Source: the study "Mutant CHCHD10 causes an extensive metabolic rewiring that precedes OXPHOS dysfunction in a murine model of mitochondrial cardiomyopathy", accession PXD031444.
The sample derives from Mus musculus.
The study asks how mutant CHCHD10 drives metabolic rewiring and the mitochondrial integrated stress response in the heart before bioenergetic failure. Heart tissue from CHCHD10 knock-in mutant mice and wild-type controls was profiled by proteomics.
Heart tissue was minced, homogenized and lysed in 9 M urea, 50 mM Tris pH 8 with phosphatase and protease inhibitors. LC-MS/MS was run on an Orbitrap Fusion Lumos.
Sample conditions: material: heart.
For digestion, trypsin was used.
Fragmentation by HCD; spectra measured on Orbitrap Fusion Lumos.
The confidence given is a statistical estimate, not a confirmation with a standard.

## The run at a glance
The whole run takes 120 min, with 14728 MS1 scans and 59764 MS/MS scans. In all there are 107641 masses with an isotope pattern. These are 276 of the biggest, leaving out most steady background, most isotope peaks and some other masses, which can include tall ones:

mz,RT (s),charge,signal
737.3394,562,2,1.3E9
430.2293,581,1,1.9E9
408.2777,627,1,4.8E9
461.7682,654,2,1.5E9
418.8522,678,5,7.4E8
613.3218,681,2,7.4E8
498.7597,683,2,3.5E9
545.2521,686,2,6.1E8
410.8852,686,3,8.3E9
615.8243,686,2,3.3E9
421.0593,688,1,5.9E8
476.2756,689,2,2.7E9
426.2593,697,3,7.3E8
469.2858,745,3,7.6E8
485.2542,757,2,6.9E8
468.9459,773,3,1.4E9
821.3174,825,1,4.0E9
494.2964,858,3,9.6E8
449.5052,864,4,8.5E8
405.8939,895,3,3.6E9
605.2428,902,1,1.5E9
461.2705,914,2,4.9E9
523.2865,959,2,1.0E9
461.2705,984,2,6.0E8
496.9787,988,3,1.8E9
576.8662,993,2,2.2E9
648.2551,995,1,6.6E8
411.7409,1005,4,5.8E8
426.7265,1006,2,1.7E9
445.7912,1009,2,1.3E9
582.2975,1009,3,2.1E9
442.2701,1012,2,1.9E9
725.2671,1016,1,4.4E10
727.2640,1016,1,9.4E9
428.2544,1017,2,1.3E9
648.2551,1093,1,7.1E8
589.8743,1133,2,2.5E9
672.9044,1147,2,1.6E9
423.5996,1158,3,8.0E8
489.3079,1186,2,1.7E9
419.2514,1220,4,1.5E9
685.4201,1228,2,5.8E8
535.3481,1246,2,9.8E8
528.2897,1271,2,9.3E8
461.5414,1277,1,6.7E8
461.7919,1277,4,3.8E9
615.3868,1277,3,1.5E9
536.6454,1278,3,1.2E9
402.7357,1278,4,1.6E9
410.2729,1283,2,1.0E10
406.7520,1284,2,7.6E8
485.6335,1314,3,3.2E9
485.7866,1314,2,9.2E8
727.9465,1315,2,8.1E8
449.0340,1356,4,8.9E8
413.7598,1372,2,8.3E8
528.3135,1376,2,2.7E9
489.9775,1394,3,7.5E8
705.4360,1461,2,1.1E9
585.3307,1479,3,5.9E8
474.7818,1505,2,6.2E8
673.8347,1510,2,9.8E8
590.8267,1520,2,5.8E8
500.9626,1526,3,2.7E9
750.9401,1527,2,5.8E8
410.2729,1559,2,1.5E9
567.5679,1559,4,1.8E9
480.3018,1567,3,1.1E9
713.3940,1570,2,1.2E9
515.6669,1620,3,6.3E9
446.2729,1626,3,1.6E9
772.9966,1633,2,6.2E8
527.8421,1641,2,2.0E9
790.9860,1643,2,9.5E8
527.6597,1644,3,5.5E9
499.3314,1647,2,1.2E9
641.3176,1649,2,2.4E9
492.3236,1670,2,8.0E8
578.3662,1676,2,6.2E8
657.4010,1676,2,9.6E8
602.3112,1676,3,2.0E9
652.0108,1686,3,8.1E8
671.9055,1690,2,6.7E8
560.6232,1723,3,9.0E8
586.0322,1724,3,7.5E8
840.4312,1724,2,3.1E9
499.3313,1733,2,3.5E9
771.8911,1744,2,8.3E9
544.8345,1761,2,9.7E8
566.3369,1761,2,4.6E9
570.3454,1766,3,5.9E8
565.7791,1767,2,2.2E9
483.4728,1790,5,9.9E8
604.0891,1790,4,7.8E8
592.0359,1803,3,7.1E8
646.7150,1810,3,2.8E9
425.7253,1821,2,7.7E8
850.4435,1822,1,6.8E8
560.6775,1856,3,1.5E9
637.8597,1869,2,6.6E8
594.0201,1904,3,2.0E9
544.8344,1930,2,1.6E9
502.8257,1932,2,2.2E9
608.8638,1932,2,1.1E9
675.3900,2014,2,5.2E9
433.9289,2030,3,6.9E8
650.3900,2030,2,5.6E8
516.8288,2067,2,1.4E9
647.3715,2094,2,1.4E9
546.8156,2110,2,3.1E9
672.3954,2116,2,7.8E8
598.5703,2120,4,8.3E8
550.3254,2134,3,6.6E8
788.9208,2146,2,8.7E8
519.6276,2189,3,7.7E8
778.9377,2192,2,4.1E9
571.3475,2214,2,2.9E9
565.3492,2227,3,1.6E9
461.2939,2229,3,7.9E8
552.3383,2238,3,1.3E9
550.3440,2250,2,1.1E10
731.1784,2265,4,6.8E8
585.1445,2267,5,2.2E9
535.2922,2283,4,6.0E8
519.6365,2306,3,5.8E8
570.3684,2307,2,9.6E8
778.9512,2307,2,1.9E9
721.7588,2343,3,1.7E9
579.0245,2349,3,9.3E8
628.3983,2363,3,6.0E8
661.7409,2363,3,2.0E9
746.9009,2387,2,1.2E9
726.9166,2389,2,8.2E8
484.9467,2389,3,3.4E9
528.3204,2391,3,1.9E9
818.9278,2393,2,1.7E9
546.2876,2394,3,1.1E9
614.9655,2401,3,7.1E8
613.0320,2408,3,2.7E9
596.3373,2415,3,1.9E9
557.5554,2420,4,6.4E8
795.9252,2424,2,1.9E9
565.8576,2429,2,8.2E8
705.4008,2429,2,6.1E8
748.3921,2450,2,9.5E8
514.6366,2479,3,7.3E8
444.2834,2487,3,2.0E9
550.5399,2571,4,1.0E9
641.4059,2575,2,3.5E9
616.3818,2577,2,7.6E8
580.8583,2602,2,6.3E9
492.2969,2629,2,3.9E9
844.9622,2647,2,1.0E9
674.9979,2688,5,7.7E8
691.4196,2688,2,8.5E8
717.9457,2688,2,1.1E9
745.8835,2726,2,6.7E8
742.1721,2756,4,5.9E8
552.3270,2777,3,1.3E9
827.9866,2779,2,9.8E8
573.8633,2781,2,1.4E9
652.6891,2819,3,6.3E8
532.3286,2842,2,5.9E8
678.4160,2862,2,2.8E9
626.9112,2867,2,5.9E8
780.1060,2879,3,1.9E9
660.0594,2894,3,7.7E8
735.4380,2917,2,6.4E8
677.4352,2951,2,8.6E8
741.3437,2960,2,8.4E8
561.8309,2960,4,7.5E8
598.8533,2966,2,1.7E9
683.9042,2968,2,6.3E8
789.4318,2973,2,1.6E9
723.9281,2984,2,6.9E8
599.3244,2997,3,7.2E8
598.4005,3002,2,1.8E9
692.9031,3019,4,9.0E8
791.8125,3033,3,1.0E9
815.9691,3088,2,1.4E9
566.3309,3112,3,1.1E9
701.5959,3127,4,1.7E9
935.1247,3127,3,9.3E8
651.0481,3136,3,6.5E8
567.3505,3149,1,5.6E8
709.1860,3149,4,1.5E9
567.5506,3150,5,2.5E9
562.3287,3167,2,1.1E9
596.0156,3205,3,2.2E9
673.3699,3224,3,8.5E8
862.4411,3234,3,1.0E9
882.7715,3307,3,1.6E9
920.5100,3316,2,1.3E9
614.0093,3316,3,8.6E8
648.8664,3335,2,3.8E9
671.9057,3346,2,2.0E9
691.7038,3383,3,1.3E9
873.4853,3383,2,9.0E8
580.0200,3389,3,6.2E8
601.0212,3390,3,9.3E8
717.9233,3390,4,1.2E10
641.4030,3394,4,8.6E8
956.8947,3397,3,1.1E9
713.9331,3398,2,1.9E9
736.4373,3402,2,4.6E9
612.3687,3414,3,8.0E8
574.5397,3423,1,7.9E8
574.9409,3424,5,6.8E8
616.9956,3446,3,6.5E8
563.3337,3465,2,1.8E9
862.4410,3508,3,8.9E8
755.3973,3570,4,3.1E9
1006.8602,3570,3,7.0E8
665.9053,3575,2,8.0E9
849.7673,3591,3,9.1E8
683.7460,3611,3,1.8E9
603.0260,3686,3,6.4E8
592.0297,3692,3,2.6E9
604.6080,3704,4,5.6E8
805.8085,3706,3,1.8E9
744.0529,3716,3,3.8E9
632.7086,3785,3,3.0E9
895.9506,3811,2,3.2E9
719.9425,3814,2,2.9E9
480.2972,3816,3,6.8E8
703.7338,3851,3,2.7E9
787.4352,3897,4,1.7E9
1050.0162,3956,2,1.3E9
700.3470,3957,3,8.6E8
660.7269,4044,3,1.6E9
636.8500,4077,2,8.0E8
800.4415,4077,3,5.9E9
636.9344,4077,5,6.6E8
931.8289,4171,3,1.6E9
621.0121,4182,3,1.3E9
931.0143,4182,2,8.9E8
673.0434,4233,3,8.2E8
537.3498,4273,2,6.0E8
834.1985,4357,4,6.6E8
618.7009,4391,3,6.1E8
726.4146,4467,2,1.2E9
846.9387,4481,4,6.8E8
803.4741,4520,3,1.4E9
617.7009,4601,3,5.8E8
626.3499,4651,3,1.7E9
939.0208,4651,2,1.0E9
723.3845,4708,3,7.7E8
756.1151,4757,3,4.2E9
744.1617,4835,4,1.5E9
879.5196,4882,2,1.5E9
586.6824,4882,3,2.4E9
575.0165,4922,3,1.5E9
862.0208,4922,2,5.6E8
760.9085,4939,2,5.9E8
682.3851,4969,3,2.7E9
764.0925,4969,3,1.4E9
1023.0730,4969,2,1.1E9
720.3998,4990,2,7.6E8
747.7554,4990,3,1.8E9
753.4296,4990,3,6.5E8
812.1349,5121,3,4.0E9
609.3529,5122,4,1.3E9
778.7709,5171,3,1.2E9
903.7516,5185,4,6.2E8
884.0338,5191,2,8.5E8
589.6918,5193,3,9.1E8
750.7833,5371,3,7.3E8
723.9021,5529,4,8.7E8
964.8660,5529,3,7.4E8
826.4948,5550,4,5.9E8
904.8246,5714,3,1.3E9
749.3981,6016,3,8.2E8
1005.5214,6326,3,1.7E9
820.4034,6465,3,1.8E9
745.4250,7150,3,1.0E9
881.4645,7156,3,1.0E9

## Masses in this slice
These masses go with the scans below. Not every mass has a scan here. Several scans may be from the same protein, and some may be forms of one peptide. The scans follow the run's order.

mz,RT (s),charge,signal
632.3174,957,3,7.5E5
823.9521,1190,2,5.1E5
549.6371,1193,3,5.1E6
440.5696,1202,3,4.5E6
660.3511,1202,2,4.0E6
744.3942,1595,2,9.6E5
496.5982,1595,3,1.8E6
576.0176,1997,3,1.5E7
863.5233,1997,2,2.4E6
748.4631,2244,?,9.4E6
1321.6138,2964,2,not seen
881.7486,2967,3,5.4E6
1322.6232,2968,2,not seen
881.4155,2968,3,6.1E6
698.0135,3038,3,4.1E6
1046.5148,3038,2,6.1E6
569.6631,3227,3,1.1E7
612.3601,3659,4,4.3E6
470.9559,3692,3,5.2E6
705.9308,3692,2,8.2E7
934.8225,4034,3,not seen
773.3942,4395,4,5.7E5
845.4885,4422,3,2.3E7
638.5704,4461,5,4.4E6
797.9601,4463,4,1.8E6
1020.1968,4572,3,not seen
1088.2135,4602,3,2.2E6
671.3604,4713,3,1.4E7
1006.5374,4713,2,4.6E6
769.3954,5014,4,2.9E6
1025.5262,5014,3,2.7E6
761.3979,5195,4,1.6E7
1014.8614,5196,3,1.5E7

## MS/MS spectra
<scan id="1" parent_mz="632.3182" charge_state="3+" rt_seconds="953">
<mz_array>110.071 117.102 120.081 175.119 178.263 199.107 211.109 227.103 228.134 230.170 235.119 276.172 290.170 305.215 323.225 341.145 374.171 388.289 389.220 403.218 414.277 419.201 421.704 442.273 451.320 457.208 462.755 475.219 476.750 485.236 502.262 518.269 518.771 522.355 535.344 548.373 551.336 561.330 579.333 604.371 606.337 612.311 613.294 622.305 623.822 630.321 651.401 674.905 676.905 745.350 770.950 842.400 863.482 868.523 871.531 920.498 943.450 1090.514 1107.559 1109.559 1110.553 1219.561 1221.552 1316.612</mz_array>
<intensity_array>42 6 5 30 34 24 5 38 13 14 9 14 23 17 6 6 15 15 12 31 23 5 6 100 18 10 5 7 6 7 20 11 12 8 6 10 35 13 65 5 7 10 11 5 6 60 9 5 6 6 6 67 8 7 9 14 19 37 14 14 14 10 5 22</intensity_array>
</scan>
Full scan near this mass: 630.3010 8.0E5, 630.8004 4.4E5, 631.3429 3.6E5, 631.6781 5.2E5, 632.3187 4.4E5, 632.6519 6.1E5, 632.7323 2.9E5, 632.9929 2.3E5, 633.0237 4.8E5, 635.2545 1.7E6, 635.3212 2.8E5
Assignments:
442.273  b1
842.400  y7
579.333  b2
630.321  y5
110.071  imm. H
227.103  internal-PE
1090.514  y9
551.336  a2
403.218  b4^2
175.119  y1
199.107  internal-TP
290.170  b2^2
414.277  a1
1316.612  y11
502.262  y4
943.450  y8
305.215  tag ion
374.171  internal-PEF
518.771  b6-H2O^2 13C
518.269  b6-H2O^2
613.294  y5-NH3
612.311  y5-H2O
1219.561  y10
235.119  internal-HP
485.236  y4-NH3
475.219  internal-PEFT
745.350  y6
421.704  y7^2
476.750  b5^2
341.145  internal-PDQ
120.081  imm. F
Peptide: [TMTpro]-HHPEFTPDQPTER [0.99]
Protein: Beta-taxilin (Txlnb, Q8VBT1)

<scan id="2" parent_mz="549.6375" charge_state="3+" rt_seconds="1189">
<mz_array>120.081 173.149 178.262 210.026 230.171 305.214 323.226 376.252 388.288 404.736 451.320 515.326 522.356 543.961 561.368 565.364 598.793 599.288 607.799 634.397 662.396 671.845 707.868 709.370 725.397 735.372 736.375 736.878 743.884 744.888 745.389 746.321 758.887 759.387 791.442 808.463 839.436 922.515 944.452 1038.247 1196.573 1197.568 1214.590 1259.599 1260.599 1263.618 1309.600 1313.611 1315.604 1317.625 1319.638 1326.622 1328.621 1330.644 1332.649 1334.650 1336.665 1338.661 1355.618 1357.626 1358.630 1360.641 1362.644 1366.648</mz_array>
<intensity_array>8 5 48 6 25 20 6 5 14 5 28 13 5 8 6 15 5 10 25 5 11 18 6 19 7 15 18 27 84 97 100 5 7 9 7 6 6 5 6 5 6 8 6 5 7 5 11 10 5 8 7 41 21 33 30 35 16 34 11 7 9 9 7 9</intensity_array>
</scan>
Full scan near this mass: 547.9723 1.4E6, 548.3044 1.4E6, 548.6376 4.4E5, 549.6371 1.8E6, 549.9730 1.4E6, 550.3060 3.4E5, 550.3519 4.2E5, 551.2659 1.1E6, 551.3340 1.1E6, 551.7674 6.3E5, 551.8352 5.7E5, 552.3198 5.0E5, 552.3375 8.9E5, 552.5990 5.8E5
Assignments:
451.320  y1
305.214  tag ion
565.364  y2
515.326  b2-NH3
662.396  b3-NH3
120.081  imm. F
543.961  precursor-NH3^3
1197.568  b7 13C
791.442  b4-NH3
725.397  y3
808.463  b4
1196.573  b7
839.436  y4
598.793  b7^2
922.515  b5
404.736  b4^2
376.252  b1
Peptide: [TMTpro]-ARFENC[Carbamidomethyl]NK[TMTpro] [0.90]
Protein: Beta-taxilin (Txlnb, Q8VBT1)

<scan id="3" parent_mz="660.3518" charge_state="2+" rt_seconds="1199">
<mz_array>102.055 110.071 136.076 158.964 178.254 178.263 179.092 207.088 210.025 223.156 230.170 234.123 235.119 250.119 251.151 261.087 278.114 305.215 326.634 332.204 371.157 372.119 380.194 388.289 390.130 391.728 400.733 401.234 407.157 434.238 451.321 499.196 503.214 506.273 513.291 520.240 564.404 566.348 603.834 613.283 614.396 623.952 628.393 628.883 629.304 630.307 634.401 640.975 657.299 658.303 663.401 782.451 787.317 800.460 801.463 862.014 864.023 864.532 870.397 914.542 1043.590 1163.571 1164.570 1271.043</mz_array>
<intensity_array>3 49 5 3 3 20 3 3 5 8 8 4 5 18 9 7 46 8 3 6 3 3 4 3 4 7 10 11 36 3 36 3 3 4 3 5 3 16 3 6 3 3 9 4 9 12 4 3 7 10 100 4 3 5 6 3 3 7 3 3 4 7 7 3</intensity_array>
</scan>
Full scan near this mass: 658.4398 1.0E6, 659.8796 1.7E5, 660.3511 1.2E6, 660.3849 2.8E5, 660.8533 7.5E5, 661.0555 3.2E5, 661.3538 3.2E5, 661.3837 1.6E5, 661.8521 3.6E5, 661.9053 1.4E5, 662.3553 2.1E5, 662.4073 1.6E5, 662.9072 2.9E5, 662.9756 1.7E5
Assignments:
663.401  y3
110.071  imm. H
278.114  b2
451.321  y1
407.157  b3
250.119  a2
566.348  y2
400.733  y4^2
251.151  internal-LH
629.304  a5
305.215  tag ion
223.156  internal-LH-CO
657.299  b5
391.728  y4-H2O^2
261.087  b2-NH3
136.076  imm. Y
520.240  b4
235.119  internal-HP
800.460  y4
782.451  y4-H2O
380.194  internal-ELH
390.130  b3-NH3
102.055  imm. E
503.214  b4-NH3
Peptide: NYELHPDK[TMTpro] [0.99]
Protein: Cathepsin D (Ctsd, P18242)

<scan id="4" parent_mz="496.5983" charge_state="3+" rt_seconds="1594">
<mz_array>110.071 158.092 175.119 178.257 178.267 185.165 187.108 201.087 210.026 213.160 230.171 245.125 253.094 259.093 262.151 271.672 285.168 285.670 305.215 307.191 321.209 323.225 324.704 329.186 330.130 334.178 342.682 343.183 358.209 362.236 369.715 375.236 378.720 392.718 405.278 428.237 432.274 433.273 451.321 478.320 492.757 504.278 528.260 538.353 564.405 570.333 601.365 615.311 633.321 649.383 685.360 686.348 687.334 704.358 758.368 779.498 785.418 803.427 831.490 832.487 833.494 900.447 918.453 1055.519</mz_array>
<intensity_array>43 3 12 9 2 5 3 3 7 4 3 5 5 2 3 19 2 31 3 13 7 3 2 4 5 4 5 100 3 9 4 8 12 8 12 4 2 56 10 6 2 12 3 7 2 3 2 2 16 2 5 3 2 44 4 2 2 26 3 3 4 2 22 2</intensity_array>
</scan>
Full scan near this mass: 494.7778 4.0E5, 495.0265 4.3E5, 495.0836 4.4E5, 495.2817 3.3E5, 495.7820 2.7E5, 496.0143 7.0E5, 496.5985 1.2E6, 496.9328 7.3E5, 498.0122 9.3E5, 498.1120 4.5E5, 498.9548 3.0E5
Assignments:
343.183  b4^2
433.273  b2
704.358  y6
110.071  imm. H
285.670  b3^2
803.427  y7
918.453  y8
633.321  y5
175.119  y1
504.278  y4
405.278  a2
362.236  b1
375.236  y3
392.718  b5^2
685.360  b4
330.130  internal-AEE
253.094  internal-HD
245.125  y2-NH3
428.237  b6^2
334.178  b4-H2O^2
686.348  y6-H2O
262.151  y2
201.087  internal-AE
528.260  y9^2
358.209  y3-NH3
158.092  y1-NH3
570.333  b3
305.215  tag ion
615.311  y5-H2O
492.757  b7^2
687.334  y6-NH3
785.418  y7-H2O
900.447  y8-H2O
259.093  internal-EE
1055.519  y9
Peptide: [TMTpro]-GAHDVAEELSR [0.99]
Protein: Beta-taxilin (Txlnb, Q8VBT1)

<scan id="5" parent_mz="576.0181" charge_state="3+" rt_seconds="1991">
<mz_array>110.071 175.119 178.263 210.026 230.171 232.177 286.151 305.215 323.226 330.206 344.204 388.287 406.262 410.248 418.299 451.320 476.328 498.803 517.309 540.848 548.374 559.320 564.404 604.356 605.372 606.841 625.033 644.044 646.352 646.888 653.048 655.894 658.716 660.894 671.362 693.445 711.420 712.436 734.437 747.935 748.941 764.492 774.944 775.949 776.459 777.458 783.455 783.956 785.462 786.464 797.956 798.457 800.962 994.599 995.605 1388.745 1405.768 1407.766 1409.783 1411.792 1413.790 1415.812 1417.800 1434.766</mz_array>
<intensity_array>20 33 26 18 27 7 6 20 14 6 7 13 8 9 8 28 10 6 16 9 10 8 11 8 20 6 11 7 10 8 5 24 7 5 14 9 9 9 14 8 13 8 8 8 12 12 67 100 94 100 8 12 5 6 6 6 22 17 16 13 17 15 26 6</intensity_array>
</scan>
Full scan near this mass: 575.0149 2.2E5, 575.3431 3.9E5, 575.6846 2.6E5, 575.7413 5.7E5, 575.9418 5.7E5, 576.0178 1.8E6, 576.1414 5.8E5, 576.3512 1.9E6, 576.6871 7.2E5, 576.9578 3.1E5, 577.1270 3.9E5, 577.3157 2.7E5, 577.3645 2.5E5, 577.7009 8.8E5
Assignments:
175.119  y1
655.894  b6^2
605.372  b5^2
305.215  tag ion
517.309  y4
776.459  b8^2
476.328  b3^2
646.352  y5
712.436  b7^2
540.848  b4^2
604.356  y7^2
406.262  b1
646.888  b6-H2O^2
286.151  y2-NH3
660.894  y8^2
Peptide: [TMTpro]-TLK[TMTpro]EETLQR [0.99]
Protein: Beta-taxilin (Txlnb, Q8VBT1)

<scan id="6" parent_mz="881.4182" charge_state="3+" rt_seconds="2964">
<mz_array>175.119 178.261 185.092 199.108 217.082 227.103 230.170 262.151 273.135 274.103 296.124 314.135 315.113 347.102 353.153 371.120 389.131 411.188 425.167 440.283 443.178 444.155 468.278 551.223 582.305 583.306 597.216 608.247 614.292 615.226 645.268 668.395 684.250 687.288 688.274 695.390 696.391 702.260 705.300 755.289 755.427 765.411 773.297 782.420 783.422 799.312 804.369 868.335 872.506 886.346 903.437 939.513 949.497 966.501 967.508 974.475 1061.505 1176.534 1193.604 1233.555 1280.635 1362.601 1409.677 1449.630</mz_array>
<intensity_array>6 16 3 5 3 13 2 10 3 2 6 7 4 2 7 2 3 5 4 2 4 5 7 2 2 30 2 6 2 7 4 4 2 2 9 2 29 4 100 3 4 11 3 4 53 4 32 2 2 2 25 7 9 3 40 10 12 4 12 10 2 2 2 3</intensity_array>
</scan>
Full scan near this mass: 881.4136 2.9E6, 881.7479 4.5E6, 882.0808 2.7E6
Assignments:
705.300  y6
783.422  b4
967.508  b6
804.369  y7
583.306  b2
696.391  b3
903.437  y8
227.103  internal-PE
1061.505  y10
1193.604  b8
765.411  b4-H2O
974.475  y9
1233.555  y12
262.151  y2
688.274  y6-NH3
949.497  b6-H2O
939.513  a6
353.153  y6^2
615.226  internal-PESEGD
314.135  internal-SPE
468.278  b1
296.124  internal-SPE-H2O
608.247  y5
175.119  y1
444.155  internal-PGC[Carbamidomethyl]E
411.188  internal-PSPE
199.108  internal-PE-CO
668.395  a3
315.113  internal-PGC[Carbamidomethyl]
443.178  internal-PESE
1176.534  y11
755.427  a4
217.082  internal-ES
1449.630  y14
185.092  internal-SP
389.131  internal-SEGD
1280.635  b9
440.283  a1
1409.677  b10
551.223  y4
687.288  y6-H2O
274.103  internal-SEG
1362.601  y13
347.102  internal-GC[Carbamidomethyl]E
Peptide: [TMTpro]-YDISPSPESEGDSAVVPGC[Carbamidomethyl]ESR [0.90]
Protein: Beta-taxilin (Txlnb, Q8VBT1)

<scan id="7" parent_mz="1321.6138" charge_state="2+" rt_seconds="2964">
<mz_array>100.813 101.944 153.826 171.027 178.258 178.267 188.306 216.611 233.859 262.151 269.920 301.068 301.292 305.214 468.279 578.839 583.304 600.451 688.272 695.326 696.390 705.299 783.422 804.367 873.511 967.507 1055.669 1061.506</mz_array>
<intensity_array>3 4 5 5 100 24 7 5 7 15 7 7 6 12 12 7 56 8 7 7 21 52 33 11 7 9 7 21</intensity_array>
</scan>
The same neutral mass as scan 6, in a different charge state and at about the same time. The peaks in common include that scan's b2, b3, b4, b6, y2, y6, y7 and y10.
Assignments:
583.304  b2
705.299  y6
783.422  b4
1061.506  y10
696.390  b3
262.151  y2
305.214  tag ion
468.279  b1
804.367  y7
967.507  b6
688.272  y6-NH3
Peptide: [TMTpro]-YDISPSPESEGDSAVVPGC[Carbamidomethyl]ESR [0.90]
Protein: Beta-taxilin (Txlnb, Q8VBT1)

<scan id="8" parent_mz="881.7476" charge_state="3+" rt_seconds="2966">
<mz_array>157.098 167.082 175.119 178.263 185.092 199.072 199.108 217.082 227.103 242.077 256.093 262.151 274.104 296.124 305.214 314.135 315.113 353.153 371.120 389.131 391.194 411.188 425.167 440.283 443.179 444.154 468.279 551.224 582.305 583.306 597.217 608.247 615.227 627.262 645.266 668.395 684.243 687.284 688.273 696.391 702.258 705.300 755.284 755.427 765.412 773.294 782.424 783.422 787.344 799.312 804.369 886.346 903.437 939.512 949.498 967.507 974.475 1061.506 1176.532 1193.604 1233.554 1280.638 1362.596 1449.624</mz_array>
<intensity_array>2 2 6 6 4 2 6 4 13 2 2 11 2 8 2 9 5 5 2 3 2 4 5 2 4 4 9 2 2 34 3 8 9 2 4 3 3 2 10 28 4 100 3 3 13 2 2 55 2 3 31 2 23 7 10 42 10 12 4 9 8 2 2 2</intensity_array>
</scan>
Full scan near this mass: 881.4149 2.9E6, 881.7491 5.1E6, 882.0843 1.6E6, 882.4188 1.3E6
Assignments:
705.300  y6
783.422  b4
967.507  b6
583.306  b2
804.369  y7
696.391  b3
903.437  y8
227.103  internal-PE
765.412  b4-H2O
1061.506  y10
262.151  y2
688.273  y6-NH3
949.498  b6-H2O
974.475  y9
615.227  internal-PESEGD
468.279  b1
314.135  internal-SPE
1193.604  b8
608.247  y5
296.124  internal-SPE-H2O
1233.554  y12
939.512  a6
175.119  y1
199.108  internal-PE-CO
353.153  y6^2
315.113  internal-PGC[Carbamidomethyl]
411.188  internal-PSPE
185.092  internal-SP
444.154  internal-PGC[Carbamidomethyl]E
217.082  internal-ES
1176.532  y11
443.179  internal-PESE
755.427  a4
389.131  internal-SEGD
668.395  a3
391.194  y3
551.224  y4
440.283  a1
157.098  internal-SP-CO
1280.638  b9
167.082  internal-SP-H2O
256.093  internal-SEG-H2O
1362.596  y13
627.262  internal-PSPESE
305.214  tag ion
1449.624  y14
787.344  y7-NH3
199.072  internal-ES-H2O
687.284  y6-H2O
274.104  internal-SEG
Peptide: [TMTpro]-YDISPSPESEGDSAVVPGC[Carbamidomethyl]ESR as its M+1 isotope [0.99]
Protein: Beta-taxilin (Txlnb, Q8VBT1)

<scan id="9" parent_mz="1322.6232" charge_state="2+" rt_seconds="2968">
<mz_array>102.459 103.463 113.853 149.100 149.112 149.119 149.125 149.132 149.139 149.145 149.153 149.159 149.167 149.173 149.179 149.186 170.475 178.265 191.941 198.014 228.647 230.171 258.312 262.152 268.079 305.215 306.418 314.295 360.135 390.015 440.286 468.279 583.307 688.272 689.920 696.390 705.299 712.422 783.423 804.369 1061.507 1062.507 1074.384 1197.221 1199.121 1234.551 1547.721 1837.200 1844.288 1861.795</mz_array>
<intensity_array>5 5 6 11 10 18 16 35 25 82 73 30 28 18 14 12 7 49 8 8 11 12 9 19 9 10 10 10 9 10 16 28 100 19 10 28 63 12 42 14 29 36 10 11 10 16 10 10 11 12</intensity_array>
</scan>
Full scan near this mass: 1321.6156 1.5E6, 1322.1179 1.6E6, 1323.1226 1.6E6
Assignments:
583.307  b2
705.299  y6
783.423  b4
1062.507  y10 13C
1061.507  y10
468.279  b1
696.390  b3
262.152  y2
688.272  y6-NH3
440.286  a1
804.369  y7
305.215  tag ion
Peptide: [TMTpro]-YDISPSPESEGDSAVVPGC[Carbamidomethyl]ESR as its M+2 isotope [0.90]
Protein: Beta-taxilin (Txlnb, Q8VBT1)

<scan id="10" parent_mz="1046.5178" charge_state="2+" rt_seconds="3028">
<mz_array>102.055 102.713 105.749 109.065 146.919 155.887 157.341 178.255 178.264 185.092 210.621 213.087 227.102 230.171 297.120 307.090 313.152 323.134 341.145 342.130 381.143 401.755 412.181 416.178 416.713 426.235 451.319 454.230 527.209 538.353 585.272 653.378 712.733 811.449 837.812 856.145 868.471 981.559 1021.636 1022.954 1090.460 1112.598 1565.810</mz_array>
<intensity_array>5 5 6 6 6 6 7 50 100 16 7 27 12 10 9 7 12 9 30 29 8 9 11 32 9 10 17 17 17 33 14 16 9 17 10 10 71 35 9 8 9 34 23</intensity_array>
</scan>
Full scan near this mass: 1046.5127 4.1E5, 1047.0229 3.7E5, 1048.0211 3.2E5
Assignments:
868.471  y6
981.559  y7
1112.598  y8
538.353  y2
341.145  internal-PGGE
342.130  b3
213.087  b2
1565.810  y13
527.209  b5
811.449  y5
451.319  y1
454.230  internal-PGGEL
185.092  a2
653.378  y3
585.272  internal-PGGELM
227.102  internal-PE
412.181  internal-PEGQ
381.143  b4-H2O
102.055  imm. E
Peptide: DPEGQPGGELMLGGTDSK[TMTpro] [0.99]
Protein: Cathepsin D (Ctsd, P18242)

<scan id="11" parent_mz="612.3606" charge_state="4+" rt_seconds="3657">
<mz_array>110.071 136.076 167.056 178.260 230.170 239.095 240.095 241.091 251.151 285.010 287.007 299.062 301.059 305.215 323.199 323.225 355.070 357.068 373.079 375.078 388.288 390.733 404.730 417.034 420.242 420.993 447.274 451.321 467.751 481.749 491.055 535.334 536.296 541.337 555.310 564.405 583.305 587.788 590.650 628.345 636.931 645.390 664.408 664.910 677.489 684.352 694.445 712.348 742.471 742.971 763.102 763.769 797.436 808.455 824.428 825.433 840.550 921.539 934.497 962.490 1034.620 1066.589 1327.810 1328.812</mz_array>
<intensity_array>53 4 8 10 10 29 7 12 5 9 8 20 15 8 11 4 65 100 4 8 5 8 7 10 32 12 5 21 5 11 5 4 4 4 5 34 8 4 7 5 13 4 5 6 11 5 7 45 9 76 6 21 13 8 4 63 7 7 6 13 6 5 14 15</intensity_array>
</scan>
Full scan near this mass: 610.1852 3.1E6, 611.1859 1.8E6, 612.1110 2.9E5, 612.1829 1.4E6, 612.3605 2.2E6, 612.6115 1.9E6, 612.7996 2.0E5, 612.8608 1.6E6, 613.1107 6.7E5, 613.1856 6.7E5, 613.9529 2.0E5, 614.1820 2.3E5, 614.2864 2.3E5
Assignments:
742.971  y7^2
825.433  b4
110.071  imm. H
712.348  b3
564.405  y2
420.242  b1
451.321  y1
962.490  b5
797.436  a4
636.931  y5^2
677.489  y3
481.749  b5^2
583.305  b2
808.455  internal-PDK[TMTpro]Y
305.215  tag ion
694.445  y6^2
921.539  internal-PDK[TMTpro]YI
590.650  b9^3
840.550  y4
934.497  a5
1034.620  internal-PDK[TMTpro]YIL
555.310  a2
628.345  b10^3
251.151  internal-LH
684.352  a3
645.390  internal-PDK[TMTpro]
541.337  y8^3
587.788  b7^2
536.296  b8^3
136.076  imm. Y
Peptide: [TMTpro]-N[Deamidated]YELHPDK[TMTpro]YILK[TMTpro] [0.99]
Protein: Cathepsin D (Ctsd, P18242)

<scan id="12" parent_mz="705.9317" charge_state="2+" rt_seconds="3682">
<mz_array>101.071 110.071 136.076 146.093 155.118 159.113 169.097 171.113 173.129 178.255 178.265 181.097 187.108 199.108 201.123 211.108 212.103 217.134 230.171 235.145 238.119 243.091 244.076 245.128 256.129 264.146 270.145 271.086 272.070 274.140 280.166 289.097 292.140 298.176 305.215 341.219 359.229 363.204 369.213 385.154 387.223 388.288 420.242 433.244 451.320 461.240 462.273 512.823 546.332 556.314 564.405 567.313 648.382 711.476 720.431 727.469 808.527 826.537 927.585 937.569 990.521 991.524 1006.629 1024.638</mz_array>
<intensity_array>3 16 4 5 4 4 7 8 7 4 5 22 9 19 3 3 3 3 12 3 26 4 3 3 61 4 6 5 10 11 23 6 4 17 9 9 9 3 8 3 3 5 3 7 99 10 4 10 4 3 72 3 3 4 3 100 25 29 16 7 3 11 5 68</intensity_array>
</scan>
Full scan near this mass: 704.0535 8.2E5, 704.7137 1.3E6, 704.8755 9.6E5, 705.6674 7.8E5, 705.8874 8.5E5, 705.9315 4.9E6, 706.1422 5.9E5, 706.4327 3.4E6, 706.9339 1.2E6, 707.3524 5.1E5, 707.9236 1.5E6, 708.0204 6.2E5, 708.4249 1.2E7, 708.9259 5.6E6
Assignments:
727.469  y3
451.320  y1
564.405  y2
1024.638  y6
256.129  b3-H2O
826.537  y4
808.527  y4-H2O
280.166  internal-SLP-H2O
181.097  internal-PT-H2O
199.108  internal-PT
298.176  internal-SLP
927.585  y5
274.140  b3
512.823  y6^2
461.240  internal-PTVY
305.215  tag ion
187.108  b2
359.229  a4
369.213  b4-H2O
171.113  internal-PT-CO
169.097  b2-H2O
173.129  internal-SL-CO
1006.629  y6-H2O
136.076  imm. Y
159.113  a2
201.123  internal-SL
567.313  b6-H2O
387.223  b4
Peptide: VSSLPTVYLK[TMTpro] [0.99]
Protein: Cathepsin D (Ctsd, P18242)

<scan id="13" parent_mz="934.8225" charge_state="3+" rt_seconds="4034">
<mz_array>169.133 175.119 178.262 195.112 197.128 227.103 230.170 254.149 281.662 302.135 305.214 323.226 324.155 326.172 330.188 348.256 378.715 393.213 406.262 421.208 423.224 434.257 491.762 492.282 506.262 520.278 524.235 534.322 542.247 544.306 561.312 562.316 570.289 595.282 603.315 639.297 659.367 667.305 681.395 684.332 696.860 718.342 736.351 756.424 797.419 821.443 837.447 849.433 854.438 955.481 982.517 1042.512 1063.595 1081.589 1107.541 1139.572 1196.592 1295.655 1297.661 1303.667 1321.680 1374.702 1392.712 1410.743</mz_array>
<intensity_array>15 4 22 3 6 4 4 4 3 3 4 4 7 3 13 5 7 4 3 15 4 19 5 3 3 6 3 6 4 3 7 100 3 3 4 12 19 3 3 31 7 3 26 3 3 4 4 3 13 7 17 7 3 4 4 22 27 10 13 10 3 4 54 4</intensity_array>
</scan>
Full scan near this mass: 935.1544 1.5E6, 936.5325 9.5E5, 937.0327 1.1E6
Assignments:
562.316  b2
1392.712  y14
684.332  y6
1196.592  y12
1139.572  y11
659.367  b3
434.257  b1
982.517  b6
169.133  internal-PV-CO
421.208  internal-PPPE
854.438  y8
1297.661  b9
639.297  internal-PPEVTD
1295.655  y13
696.860  y14^2
1042.512  y10
324.155  internal-PPE
955.481  y9
520.278  internal-PPPEV
534.322  a2
197.128  internal-PV
254.149  internal-PVG
305.214  tag ion
423.224  internal-PPEV
1374.702  y14-H2O
542.247  internal-PEVTD
1081.589  b7
227.103  internal-PE
1410.743  b10
302.135  y3
797.419  y7
667.305  y6-NH3
195.112  internal-PP
406.262  a1
595.282  internal-PREPD
570.289  y11^2
756.424  b4
326.172  internal-PEV
544.306  b2-H2O
Peptide: [TMTpro]-EQPPPEVTDIPVGPSTGLPREPDA [0.99]
Protein: Beta-taxilin (Txlnb, Q8VBT1)

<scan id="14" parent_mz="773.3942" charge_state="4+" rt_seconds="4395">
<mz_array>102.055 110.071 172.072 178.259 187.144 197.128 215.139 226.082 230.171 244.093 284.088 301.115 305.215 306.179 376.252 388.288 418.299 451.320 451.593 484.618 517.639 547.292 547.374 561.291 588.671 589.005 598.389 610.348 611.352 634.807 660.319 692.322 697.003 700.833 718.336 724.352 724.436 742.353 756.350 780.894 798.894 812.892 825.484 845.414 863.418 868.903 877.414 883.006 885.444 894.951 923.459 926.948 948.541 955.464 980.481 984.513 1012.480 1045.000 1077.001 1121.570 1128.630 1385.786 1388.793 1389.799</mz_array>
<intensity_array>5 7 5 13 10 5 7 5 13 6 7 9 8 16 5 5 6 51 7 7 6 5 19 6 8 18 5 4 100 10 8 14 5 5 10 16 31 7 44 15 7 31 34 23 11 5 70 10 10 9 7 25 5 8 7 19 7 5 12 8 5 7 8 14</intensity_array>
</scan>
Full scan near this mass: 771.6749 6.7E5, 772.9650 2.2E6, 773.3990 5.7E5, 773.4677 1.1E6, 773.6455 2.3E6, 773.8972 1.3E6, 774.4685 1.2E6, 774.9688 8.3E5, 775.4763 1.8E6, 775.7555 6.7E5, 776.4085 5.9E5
Assignments:
611.352  y2
877.414  b11^2
451.320  y1
756.350  b9^2
825.484  y4
724.436  y3
812.892  b10^2
926.948  b12^2
984.513  b5
306.179  y2^2
692.322  b8^2
1077.001  b15^2
187.144  internal-LT-CO
885.444  b4
634.807  b7^2
301.115  internal-GNE
955.464  b13^2
305.215  tag ion
1121.570  b6
1012.480  b14^2
215.139  internal-LT
110.071  imm. H
244.093  internal-DQ
561.291  b6^2
172.072  internal-GN
102.055  imm. E
376.252  b1
197.128  internal-LT-H2O
868.903  b11-NH3^2
Peptide: [TMTpro]-AYW[Dioxidation]QVHM[Oxidation]DQLEVGNELTLC[Carbamidomethyl]K[TMTpro] [0.85]
Protein: Cathepsin D (Ctsd, P18242)

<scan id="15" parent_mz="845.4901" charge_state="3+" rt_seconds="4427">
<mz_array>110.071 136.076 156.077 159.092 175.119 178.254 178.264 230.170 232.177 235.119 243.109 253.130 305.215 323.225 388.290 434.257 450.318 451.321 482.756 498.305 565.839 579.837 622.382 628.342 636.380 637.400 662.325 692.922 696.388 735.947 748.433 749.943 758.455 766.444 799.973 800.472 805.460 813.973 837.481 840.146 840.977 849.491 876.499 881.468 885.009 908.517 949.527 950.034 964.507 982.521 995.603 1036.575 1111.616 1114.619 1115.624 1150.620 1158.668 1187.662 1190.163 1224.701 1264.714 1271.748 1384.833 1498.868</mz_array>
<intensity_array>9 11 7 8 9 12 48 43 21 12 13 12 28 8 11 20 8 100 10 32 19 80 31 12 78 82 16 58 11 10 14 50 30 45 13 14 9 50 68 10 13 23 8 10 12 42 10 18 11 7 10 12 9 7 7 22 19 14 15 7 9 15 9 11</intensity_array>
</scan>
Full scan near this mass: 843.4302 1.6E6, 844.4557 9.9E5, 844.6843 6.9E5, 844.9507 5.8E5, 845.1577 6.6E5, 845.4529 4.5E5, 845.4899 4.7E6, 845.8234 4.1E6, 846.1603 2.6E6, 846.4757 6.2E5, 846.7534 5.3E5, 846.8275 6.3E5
Assignments:
451.321  y1
637.400  y2
579.837  b4^2
636.380  b5^2
837.481  y4
692.922  b6^2
749.943  b7^2
813.973  b8^2
766.444  y3
908.517  y5
498.305  b3^2
305.215  tag ion
849.491  b9^2
1150.620  y7
434.257  b1
1158.668  b4
950.034  b11^2 13C
1271.748  b5
748.433  y3-H2O
243.109  internal-NQ
840.977  b9-NH3^2
1036.575  y6
885.009  b10^2
1498.868  b7
136.076  imm. Y
995.603  b3
949.527  b11^2
1384.833  b6
805.460  b8-NH3^2
159.092  imm. W
876.499  b10-NH3^2
Peptide: [TMTpro]-EK[TMTpro]EYLLNQAAEWK[TMTpro] [0.99]
Protein: Beta-taxilin (Txlnb, Q8VBT1)

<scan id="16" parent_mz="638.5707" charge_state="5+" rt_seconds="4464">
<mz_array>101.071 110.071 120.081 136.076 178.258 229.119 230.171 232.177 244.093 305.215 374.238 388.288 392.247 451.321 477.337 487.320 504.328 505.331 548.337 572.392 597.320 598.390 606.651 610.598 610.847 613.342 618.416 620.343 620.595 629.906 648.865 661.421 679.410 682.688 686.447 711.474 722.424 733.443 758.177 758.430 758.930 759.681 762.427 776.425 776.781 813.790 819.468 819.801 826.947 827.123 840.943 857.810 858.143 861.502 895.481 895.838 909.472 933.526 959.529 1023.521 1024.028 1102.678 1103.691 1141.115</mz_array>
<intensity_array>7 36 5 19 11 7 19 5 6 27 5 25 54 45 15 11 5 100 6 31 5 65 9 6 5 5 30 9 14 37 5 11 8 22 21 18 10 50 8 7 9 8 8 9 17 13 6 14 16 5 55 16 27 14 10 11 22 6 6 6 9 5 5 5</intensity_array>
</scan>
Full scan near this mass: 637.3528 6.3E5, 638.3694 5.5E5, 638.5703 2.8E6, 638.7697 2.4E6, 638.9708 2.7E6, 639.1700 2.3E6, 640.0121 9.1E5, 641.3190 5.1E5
Assignments:
505.331  b2
598.390  y2
840.943  b11^2
392.247  b1
733.443  b4
451.321  y1
629.906  y5^2
110.071  imm. H
572.392  y4^2
618.416  b3
858.143  y15^3 13C
305.215  tag ion
682.688  b14^3
909.472  b12^2
686.447  y6^2
136.076  imm. Y
711.474  y3
776.781  y13^3
857.810  y15^3
477.337  a2
861.502  b5
819.801  y14^3 13C
661.421  internal-LDK[TMTpro]
487.320  b2-H2O
722.424  y12^3
1024.028  b14^2 13C
606.651  b12^3
776.425  b10^2
679.410  y11^3
229.119  internal-ID
101.071  imm. Q
244.093  internal-DQ
819.468  y14^3
548.337  internal-DK[TMTpro]
1023.521  b14^2
120.081  imm. F
Peptide: [TMTpro]-SIIDQYELREEHLDK[TMTpro]IFK[TMTpro] [0.99]
Protein: Beta-taxilin (Txlnb, Q8VBT1)

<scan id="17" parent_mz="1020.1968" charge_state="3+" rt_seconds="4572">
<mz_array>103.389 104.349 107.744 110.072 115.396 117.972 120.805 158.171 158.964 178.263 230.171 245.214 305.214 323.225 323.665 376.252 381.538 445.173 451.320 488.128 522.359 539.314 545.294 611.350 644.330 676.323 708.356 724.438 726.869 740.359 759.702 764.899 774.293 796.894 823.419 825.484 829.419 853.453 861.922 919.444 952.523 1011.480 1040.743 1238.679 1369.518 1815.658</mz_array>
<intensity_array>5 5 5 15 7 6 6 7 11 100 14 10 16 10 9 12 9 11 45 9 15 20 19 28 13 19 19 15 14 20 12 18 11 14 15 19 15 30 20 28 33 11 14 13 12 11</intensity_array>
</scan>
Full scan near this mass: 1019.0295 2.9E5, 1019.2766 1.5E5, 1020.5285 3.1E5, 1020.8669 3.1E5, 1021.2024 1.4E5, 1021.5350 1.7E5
Relative to scan 14, this peptide measures about 31.98 Da lighter. Shared peaks include that scan's b1, y1, y2, y3 and y4. Shifted by that mass, divided by the ion's charge: scan 14's b4 to 853.453, b5 to 952.523, b6^2 to 545.294, b8^2 to 676.323, b9^2 to 740.359.
Assignments:
451.320  y1
952.523  b5
853.453  b4
611.350  y2
740.359  b9^2
539.314  b2
545.294  b6^2
676.323  b8^2
825.484  y4
305.214  tag ion
110.072  imm. H
724.438  y3
796.894  b10^2
1238.679  y8
376.252  b1
Peptide: [TMTpro]-AYWQVHM[Oxidation]DQLEVGNELTLC[Carbamidomethyl]K[TMTpro] [0.99]
Protein: Cathepsin D (Ctsd, P18242)

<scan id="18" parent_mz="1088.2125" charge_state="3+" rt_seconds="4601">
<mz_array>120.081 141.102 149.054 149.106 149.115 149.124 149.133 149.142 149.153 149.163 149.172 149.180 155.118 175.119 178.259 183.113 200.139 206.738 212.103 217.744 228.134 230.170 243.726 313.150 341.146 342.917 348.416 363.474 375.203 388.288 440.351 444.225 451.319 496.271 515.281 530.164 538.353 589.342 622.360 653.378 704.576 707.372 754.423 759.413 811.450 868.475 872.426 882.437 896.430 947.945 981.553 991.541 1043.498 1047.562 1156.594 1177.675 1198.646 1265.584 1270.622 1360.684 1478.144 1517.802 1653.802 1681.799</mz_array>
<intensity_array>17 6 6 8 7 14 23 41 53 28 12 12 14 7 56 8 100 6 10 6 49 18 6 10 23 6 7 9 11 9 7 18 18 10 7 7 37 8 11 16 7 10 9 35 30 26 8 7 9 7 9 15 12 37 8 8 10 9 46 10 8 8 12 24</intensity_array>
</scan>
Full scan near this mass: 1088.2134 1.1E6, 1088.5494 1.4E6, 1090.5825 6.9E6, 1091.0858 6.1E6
Against scan 10, this peptide measures about 1170.59 Da heavier. Recurring here: scan 10's y1, y2, y3, y5, y6 and y7.
Assignments:
200.139  a2
228.134  b2
1270.622  b10
538.353  y2
811.450  y5
868.475  y6
1681.799  b14
341.146  internal-PGGE
444.225  b4-H2O
451.319  y1
120.081  imm. F
653.378  y3
1653.802  a14
375.203  b3
212.103  internal-PGG
754.423  y4
981.553  y7
1177.675  y9-CH4SO
Peptide: NIFSFYLNRDPEGQPGGELM[Oxidation]LGGTDSK[TMTpro] [0.55] or NIFSFYLNRDPEGQP[Oxidation]GGELMLGGTDSK[TMTpro] [0.35]
Protein: Cathepsin D (Ctsd, P18242)

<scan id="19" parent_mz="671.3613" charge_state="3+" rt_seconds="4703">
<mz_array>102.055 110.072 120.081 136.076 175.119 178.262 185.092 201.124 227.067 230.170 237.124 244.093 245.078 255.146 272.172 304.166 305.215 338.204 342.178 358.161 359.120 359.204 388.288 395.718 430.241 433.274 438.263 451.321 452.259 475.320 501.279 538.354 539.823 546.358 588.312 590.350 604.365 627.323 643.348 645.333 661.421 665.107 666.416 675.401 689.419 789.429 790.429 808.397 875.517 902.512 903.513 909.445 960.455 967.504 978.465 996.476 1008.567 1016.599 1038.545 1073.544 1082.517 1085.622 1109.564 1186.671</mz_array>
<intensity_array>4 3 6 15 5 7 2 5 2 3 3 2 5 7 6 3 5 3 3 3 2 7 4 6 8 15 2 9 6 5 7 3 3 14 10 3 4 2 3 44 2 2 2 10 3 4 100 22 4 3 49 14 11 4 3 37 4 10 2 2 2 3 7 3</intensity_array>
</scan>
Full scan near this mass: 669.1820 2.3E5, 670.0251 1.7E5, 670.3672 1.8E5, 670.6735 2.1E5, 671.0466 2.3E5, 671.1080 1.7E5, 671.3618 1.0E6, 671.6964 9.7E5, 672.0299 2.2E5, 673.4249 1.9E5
Assignments:
790.429  b4
903.513  b5
645.333  y7
996.476  y10
808.397  y8
136.076  imm. Y
433.274  b1
546.358  b2
909.445  y9
675.401  b3
588.312  y6
1016.599  b6
430.241  y4
359.204  y3
1109.564  y11
501.279  y5
255.146  y2-NH3
272.172  y2
201.124  internal-IS
305.215  tag ion
245.078  internal-ED
175.119  y1
102.055  imm. E
875.517  a5
358.161  internal-LED
978.465  y10-H2O
1085.622  b7-H2O
1186.671  b8-H2O
342.178  y3-NH3
185.092  internal-SP
627.323  y7-H2O
227.067  internal-ED-H2O
Peptide: [TMTpro]-QLEDIISTYGSAASPR [0.99]
Protein: Beta-taxilin (Txlnb, Q8VBT1)

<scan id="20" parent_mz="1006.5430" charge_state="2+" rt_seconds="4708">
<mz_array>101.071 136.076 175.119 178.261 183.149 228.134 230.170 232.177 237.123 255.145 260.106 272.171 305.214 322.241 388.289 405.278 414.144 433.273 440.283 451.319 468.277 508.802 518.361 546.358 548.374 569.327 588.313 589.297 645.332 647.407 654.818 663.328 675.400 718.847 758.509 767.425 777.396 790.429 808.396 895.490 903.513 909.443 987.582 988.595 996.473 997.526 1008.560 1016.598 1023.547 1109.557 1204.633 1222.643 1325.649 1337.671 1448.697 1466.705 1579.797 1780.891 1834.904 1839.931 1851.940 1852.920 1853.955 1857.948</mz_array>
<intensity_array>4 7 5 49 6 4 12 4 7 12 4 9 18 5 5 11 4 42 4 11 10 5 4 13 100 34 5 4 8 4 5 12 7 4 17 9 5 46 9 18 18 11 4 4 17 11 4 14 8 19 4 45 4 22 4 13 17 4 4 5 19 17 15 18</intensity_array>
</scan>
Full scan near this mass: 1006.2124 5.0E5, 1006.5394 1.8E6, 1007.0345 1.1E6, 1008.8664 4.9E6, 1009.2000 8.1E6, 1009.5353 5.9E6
The same neutral mass as scan 19, at another charge and at about the same time. Shared peaks include scan 19's y1, y2, y6, y7, y8, y9, y10 and y11.
Assignments:
790.429  b4
1222.643  y12
433.273  b1
1337.671  y13
1109.557  y11
305.214  tag ion
903.513  b5
996.473  y10
1579.797  y15
1016.598  b6
546.358  b2
1466.705  y14
255.145  y2-NH3
997.526  precursor-H2O^2
405.278  a1
909.443  y9
808.396  y8
272.171  y2
645.332  y7
675.400  b3
136.076  imm. Y
175.119  y1
588.313  y6
988.595  a6
1448.697  y14-H2O
518.361  a2
1204.633  y12-H2O
101.071  imm. Q
647.407  a3
Peptide: [TMTpro]-QLEDIISTYGSAASPR [0.90]
Protein: Beta-taxilin (Txlnb, Q8VBT1)

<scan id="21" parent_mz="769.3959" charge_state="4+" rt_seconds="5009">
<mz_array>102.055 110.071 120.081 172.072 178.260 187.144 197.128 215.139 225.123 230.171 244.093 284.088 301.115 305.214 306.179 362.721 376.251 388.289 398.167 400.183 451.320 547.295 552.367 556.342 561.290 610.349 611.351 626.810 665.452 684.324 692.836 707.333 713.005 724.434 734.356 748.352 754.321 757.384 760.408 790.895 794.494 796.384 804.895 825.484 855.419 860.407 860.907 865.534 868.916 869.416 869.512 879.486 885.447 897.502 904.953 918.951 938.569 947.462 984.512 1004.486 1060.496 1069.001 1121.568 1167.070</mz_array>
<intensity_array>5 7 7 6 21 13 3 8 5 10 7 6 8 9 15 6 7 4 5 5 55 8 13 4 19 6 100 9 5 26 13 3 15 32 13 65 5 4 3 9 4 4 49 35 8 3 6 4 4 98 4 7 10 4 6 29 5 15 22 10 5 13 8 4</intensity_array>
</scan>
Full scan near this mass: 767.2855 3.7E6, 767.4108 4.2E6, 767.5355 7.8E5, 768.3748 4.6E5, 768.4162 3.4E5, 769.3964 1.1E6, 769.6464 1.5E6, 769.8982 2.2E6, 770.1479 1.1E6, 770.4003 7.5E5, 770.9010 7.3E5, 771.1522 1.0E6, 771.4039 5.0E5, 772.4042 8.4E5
Compared with scan 14, the neutral mass is about 15.99 Da lighter. Shared peaks include that scan's b5, b6, b6^2, y1, y2, y2^2, y3 and y4. Shifted by that mass, divided by the ion's charge: scan 14's b7^2 to 626.810, b8^2 to 684.324, b9^2 to 748.352, b10^2 to 804.895, b11^2 to 869.416.
Assignments:
611.351  y2
869.416  b11^2
748.352  b9^2
451.320  y1
804.895  b10^2
825.484  y4
724.434  y3
918.951  b12^2
684.324  b8^2
984.512  b5
561.290  b6^2
947.462  b13^2
306.179  y2^2
1069.001  b15^2
187.144  internal-LT-CO
1004.486  b14^2
885.447  b4
305.214  tag ion
626.810  b7^2
301.115  internal-GNE
215.139  internal-LT
1121.568  b6
110.071  imm. H
244.093  internal-DQ
376.251  b1
362.721  y3^2
860.907  b11-NH3^2
172.072  internal-GN
938.569  y5
102.055  imm. E
1060.496  b15-NH3^2
400.183  internal-EVGN
796.384  b10-NH3^2
1167.070  b17-H2O^2
757.384  b3
197.128  internal-LT-H2O
860.407  b11-H2O^2
Peptide: [TMTpro]-AYW[Dioxidation]QVHMDQLEVGNELTLC[Carbamidomethyl]K[TMTpro] [0.90]
Protein: Cathepsin D (Ctsd, P18242)

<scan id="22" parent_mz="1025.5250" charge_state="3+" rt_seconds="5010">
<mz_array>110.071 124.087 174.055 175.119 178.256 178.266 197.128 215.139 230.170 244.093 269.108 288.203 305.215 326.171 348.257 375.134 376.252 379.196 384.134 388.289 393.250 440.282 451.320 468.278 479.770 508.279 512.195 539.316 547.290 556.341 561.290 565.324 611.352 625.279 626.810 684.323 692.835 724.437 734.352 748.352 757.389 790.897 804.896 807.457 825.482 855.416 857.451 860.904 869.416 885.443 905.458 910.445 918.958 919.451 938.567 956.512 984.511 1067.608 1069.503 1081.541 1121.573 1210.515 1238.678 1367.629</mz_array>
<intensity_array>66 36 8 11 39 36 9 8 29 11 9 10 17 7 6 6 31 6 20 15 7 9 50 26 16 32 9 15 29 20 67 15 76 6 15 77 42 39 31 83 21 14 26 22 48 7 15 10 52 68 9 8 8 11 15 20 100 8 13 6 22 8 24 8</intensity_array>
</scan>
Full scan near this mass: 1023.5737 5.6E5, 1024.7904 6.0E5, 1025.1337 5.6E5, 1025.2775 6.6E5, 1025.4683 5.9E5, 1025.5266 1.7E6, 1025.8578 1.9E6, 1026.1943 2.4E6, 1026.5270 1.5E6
The same neutral mass as scan 21, in a different charge state and at about the same time. Recurring here: scan 21's b10^2, b11^2, b12^2, y1, y2, y3, y4 and y5.
Assignments:
984.511  b5
748.352  b9^2
684.323  b8^2
611.352  y2
885.443  b4
561.290  b6^2
110.071  imm. H
869.416  b11^2
451.320  y1
825.482  y4
724.437  y3
376.252  b1
804.896  b10^2
1238.678  y8
1121.573  b6
757.389  b3
956.512  a5
384.134  internal-HMD
305.215  tag ion
626.810  b7^2
539.316  b2
938.567  y5
857.451  a4
244.093  internal-DQ
860.904  b11-NH3^2
197.128  internal-LT-H2O
269.108  internal-HM
512.195  internal-HMDQ
1067.608  y6
1367.629  b8
918.958  b12^2
215.139  internal-LT
910.445  b12-NH3^2
375.134  internal-MDQ
348.257  a1
Peptide: [TMTpro]-AYW[Dioxidation]QVHMDQLEVGNELTLC[Carbamidomethyl]K[TMTpro] [0.90]
Protein: Cathepsin D (Ctsd, P18242)

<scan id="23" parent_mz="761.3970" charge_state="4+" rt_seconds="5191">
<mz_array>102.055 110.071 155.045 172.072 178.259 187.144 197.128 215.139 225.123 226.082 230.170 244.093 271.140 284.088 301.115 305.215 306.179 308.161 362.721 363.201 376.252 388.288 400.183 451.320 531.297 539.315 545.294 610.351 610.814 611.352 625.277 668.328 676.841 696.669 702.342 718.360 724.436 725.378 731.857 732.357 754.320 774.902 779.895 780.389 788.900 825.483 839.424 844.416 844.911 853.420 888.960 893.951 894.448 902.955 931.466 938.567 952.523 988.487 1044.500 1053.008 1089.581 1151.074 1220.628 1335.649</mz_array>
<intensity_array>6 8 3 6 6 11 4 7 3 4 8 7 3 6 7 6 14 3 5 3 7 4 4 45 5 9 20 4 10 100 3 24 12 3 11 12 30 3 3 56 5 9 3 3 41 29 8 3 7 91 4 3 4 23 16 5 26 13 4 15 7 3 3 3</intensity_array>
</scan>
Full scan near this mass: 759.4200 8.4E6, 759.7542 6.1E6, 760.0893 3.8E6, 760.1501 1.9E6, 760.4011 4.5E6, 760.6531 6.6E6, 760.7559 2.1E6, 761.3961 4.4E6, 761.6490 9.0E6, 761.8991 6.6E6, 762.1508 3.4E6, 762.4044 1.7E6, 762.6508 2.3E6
Compared with scan 17, this peptide measures about 16.01 Da lighter. The peaks in common include that scan's b1, b2, b5, b6^2, y1, y2, y3 and y4. Moved by the same mass, divided by the ion's charge: scan 17's b8^2 to 668.328, b9^2 to 732.357, b10^2 to 788.900.
Assignments:
611.352  y2
853.420  b11^2
732.357  b9^2
451.320  y1
788.900  b10^2
724.436  y3
825.483  y4
952.523  b5
668.328  b8^2
902.955  b12^2
545.294  b6^2
931.466  b13^2
1053.008  b15^2
306.179  y2^2
988.487  b14^2
187.144  internal-LT-CO
610.814  b7^2
539.315  b2
110.071  imm. H
215.139  internal-LT
1089.581  b6
844.911  b11-NH3^2
301.115  internal-GNE
244.093  internal-DQ
376.252  b1
305.215  tag ion
102.055  imm. E
172.072  internal-GN
362.721  y3^2
938.567  y5
197.128  internal-LT-H2O
894.448  b12-NH3^2
1044.500  b15-NH3^2
400.183  internal-EVGN
780.389  b10-NH3^2
271.140  internal-VGN
725.378  y10-NH3^2
844.416  b11-H2O^2
1335.649  b8
893.951  b12-H2O^2
1151.074  b17-H2O^2
1220.628  b7
779.895  b10-H2O^2
Peptide: [TMTpro]-AYWQVHMDQLEVGNELTLC[Carbamidomethyl]K[TMTpro] [0.99]
Protein: Cathepsin D (Ctsd, P18242)

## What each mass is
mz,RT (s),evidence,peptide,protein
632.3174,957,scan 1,[TMTpro]-HHPEFTPDQPTER,Txlnb
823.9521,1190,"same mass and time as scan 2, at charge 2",[TMTpro]-ARFENC[Carbamidomethyl]NK[TMTpro],Txlnb
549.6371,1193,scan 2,[TMTpro]-ARFENC[Carbamidomethyl]NK[TMTpro],Txlnb
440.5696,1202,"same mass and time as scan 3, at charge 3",NYELHPDK[TMTpro],Ctsd
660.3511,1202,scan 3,NYELHPDK[TMTpro],Ctsd
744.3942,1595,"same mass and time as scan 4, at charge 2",[TMTpro]-GAHDVAEELSR,Txlnb
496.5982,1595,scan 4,[TMTpro]-GAHDVAEELSR,Txlnb
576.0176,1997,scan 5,[TMTpro]-TLK[TMTpro]EETLQR,Txlnb
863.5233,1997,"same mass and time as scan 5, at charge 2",[TMTpro]-TLK[TMTpro]EETLQR,Txlnb
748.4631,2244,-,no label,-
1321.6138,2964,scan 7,[TMTpro]-YDISPSPESEGDSAVVPGC[Carbamidomethyl]ESR,Txlnb
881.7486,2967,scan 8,[TMTpro]-YDISPSPESEGDSAVVPGC[Carbamidomethyl]ESR as its M+1 isotope,Txlnb
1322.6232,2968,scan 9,[TMTpro]-YDISPSPESEGDSAVVPGC[Carbamidomethyl]ESR as its M+2 isotope,Txlnb
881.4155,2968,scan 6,[TMTpro]-YDISPSPESEGDSAVVPGC[Carbamidomethyl]ESR,Txlnb
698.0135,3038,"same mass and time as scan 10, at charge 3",DPEGQPGGELMLGGTDSK[TMTpro],Ctsd
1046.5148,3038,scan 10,DPEGQPGGELMLGGTDSK[TMTpro],Ctsd
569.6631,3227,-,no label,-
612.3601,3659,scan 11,[TMTpro]-N[Deamidated]YELHPDK[TMTpro]YILK[TMTpro],Ctsd
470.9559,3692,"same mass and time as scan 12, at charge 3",VSSLPTVYLK[TMTpro],Ctsd
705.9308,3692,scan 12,VSSLPTVYLK[TMTpro],Ctsd
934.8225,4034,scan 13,[TMTpro]-EQPPPEVTDIPVGPSTGLPREPDA,Txlnb
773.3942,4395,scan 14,[TMTpro]-AYW[Dioxidation]QVHM[Oxidation]DQLEVGNELTLC[Carbamidomethyl]K[TMTpro],Ctsd
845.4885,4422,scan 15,[TMTpro]-EK[TMTpro]EYLLNQAAEWK[TMTpro],Txlnb
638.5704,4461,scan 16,[TMTpro]-SIIDQYELREEHLDK[TMTpro]IFK[TMTpro],Txlnb
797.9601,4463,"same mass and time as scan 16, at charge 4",[TMTpro]-SIIDQYELREEHLDK[TMTpro]IFK[TMTpro],Txlnb
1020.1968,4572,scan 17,[TMTpro]-AYWQVHM[Oxidation]DQLEVGNELTLC[Carbamidomethyl]K[TMTpro],Ctsd
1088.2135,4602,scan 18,NIFSFYLNRDPEGQPGGELM[Oxidation]LGGTDSK[TMTpro] (site uncertain),Ctsd
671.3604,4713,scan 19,[TMTpro]-QLEDIISTYGSAASPR,Txlnb
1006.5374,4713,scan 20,[TMTpro]-QLEDIISTYGSAASPR,Txlnb
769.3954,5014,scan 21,[TMTpro]-AYW[Dioxidation]QVHMDQLEVGNELTLC[Carbamidomethyl]K[TMTpro],Ctsd
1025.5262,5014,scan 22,[TMTpro]-AYW[Dioxidation]QVHMDQLEVGNELTLC[Carbamidomethyl]K[TMTpro],Ctsd
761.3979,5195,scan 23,[TMTpro]-AYWQVHMDQLEVGNELTLC[Carbamidomethyl]K[TMTpro],Ctsd
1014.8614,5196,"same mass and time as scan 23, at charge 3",[TMTpro]-AYWQVHMDQLEVGNELTLC[Carbamidomethyl]K[TMTpro],Ctsd

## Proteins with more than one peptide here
- Scans 1, 2, 4, 5, 6, 7, 8, 9, 13, 15, 16, 19 and 20: 9 peptides of Beta-taxilin (Txlnb, Q8VBT1). These scans cover residues 54-80, 230-238, 287-304, 334-346, 410-417, 514-526 and 634-679 of its 685 residues.
- Scans 3, 10, 11, 12, 14, 17, 18, 21, 22 and 23: 6 peptides of Cathepsin D (Ctsd, P18242). These scans cover residues 225-251, 266-285, 330-339 and 344-355 of its 410 residues.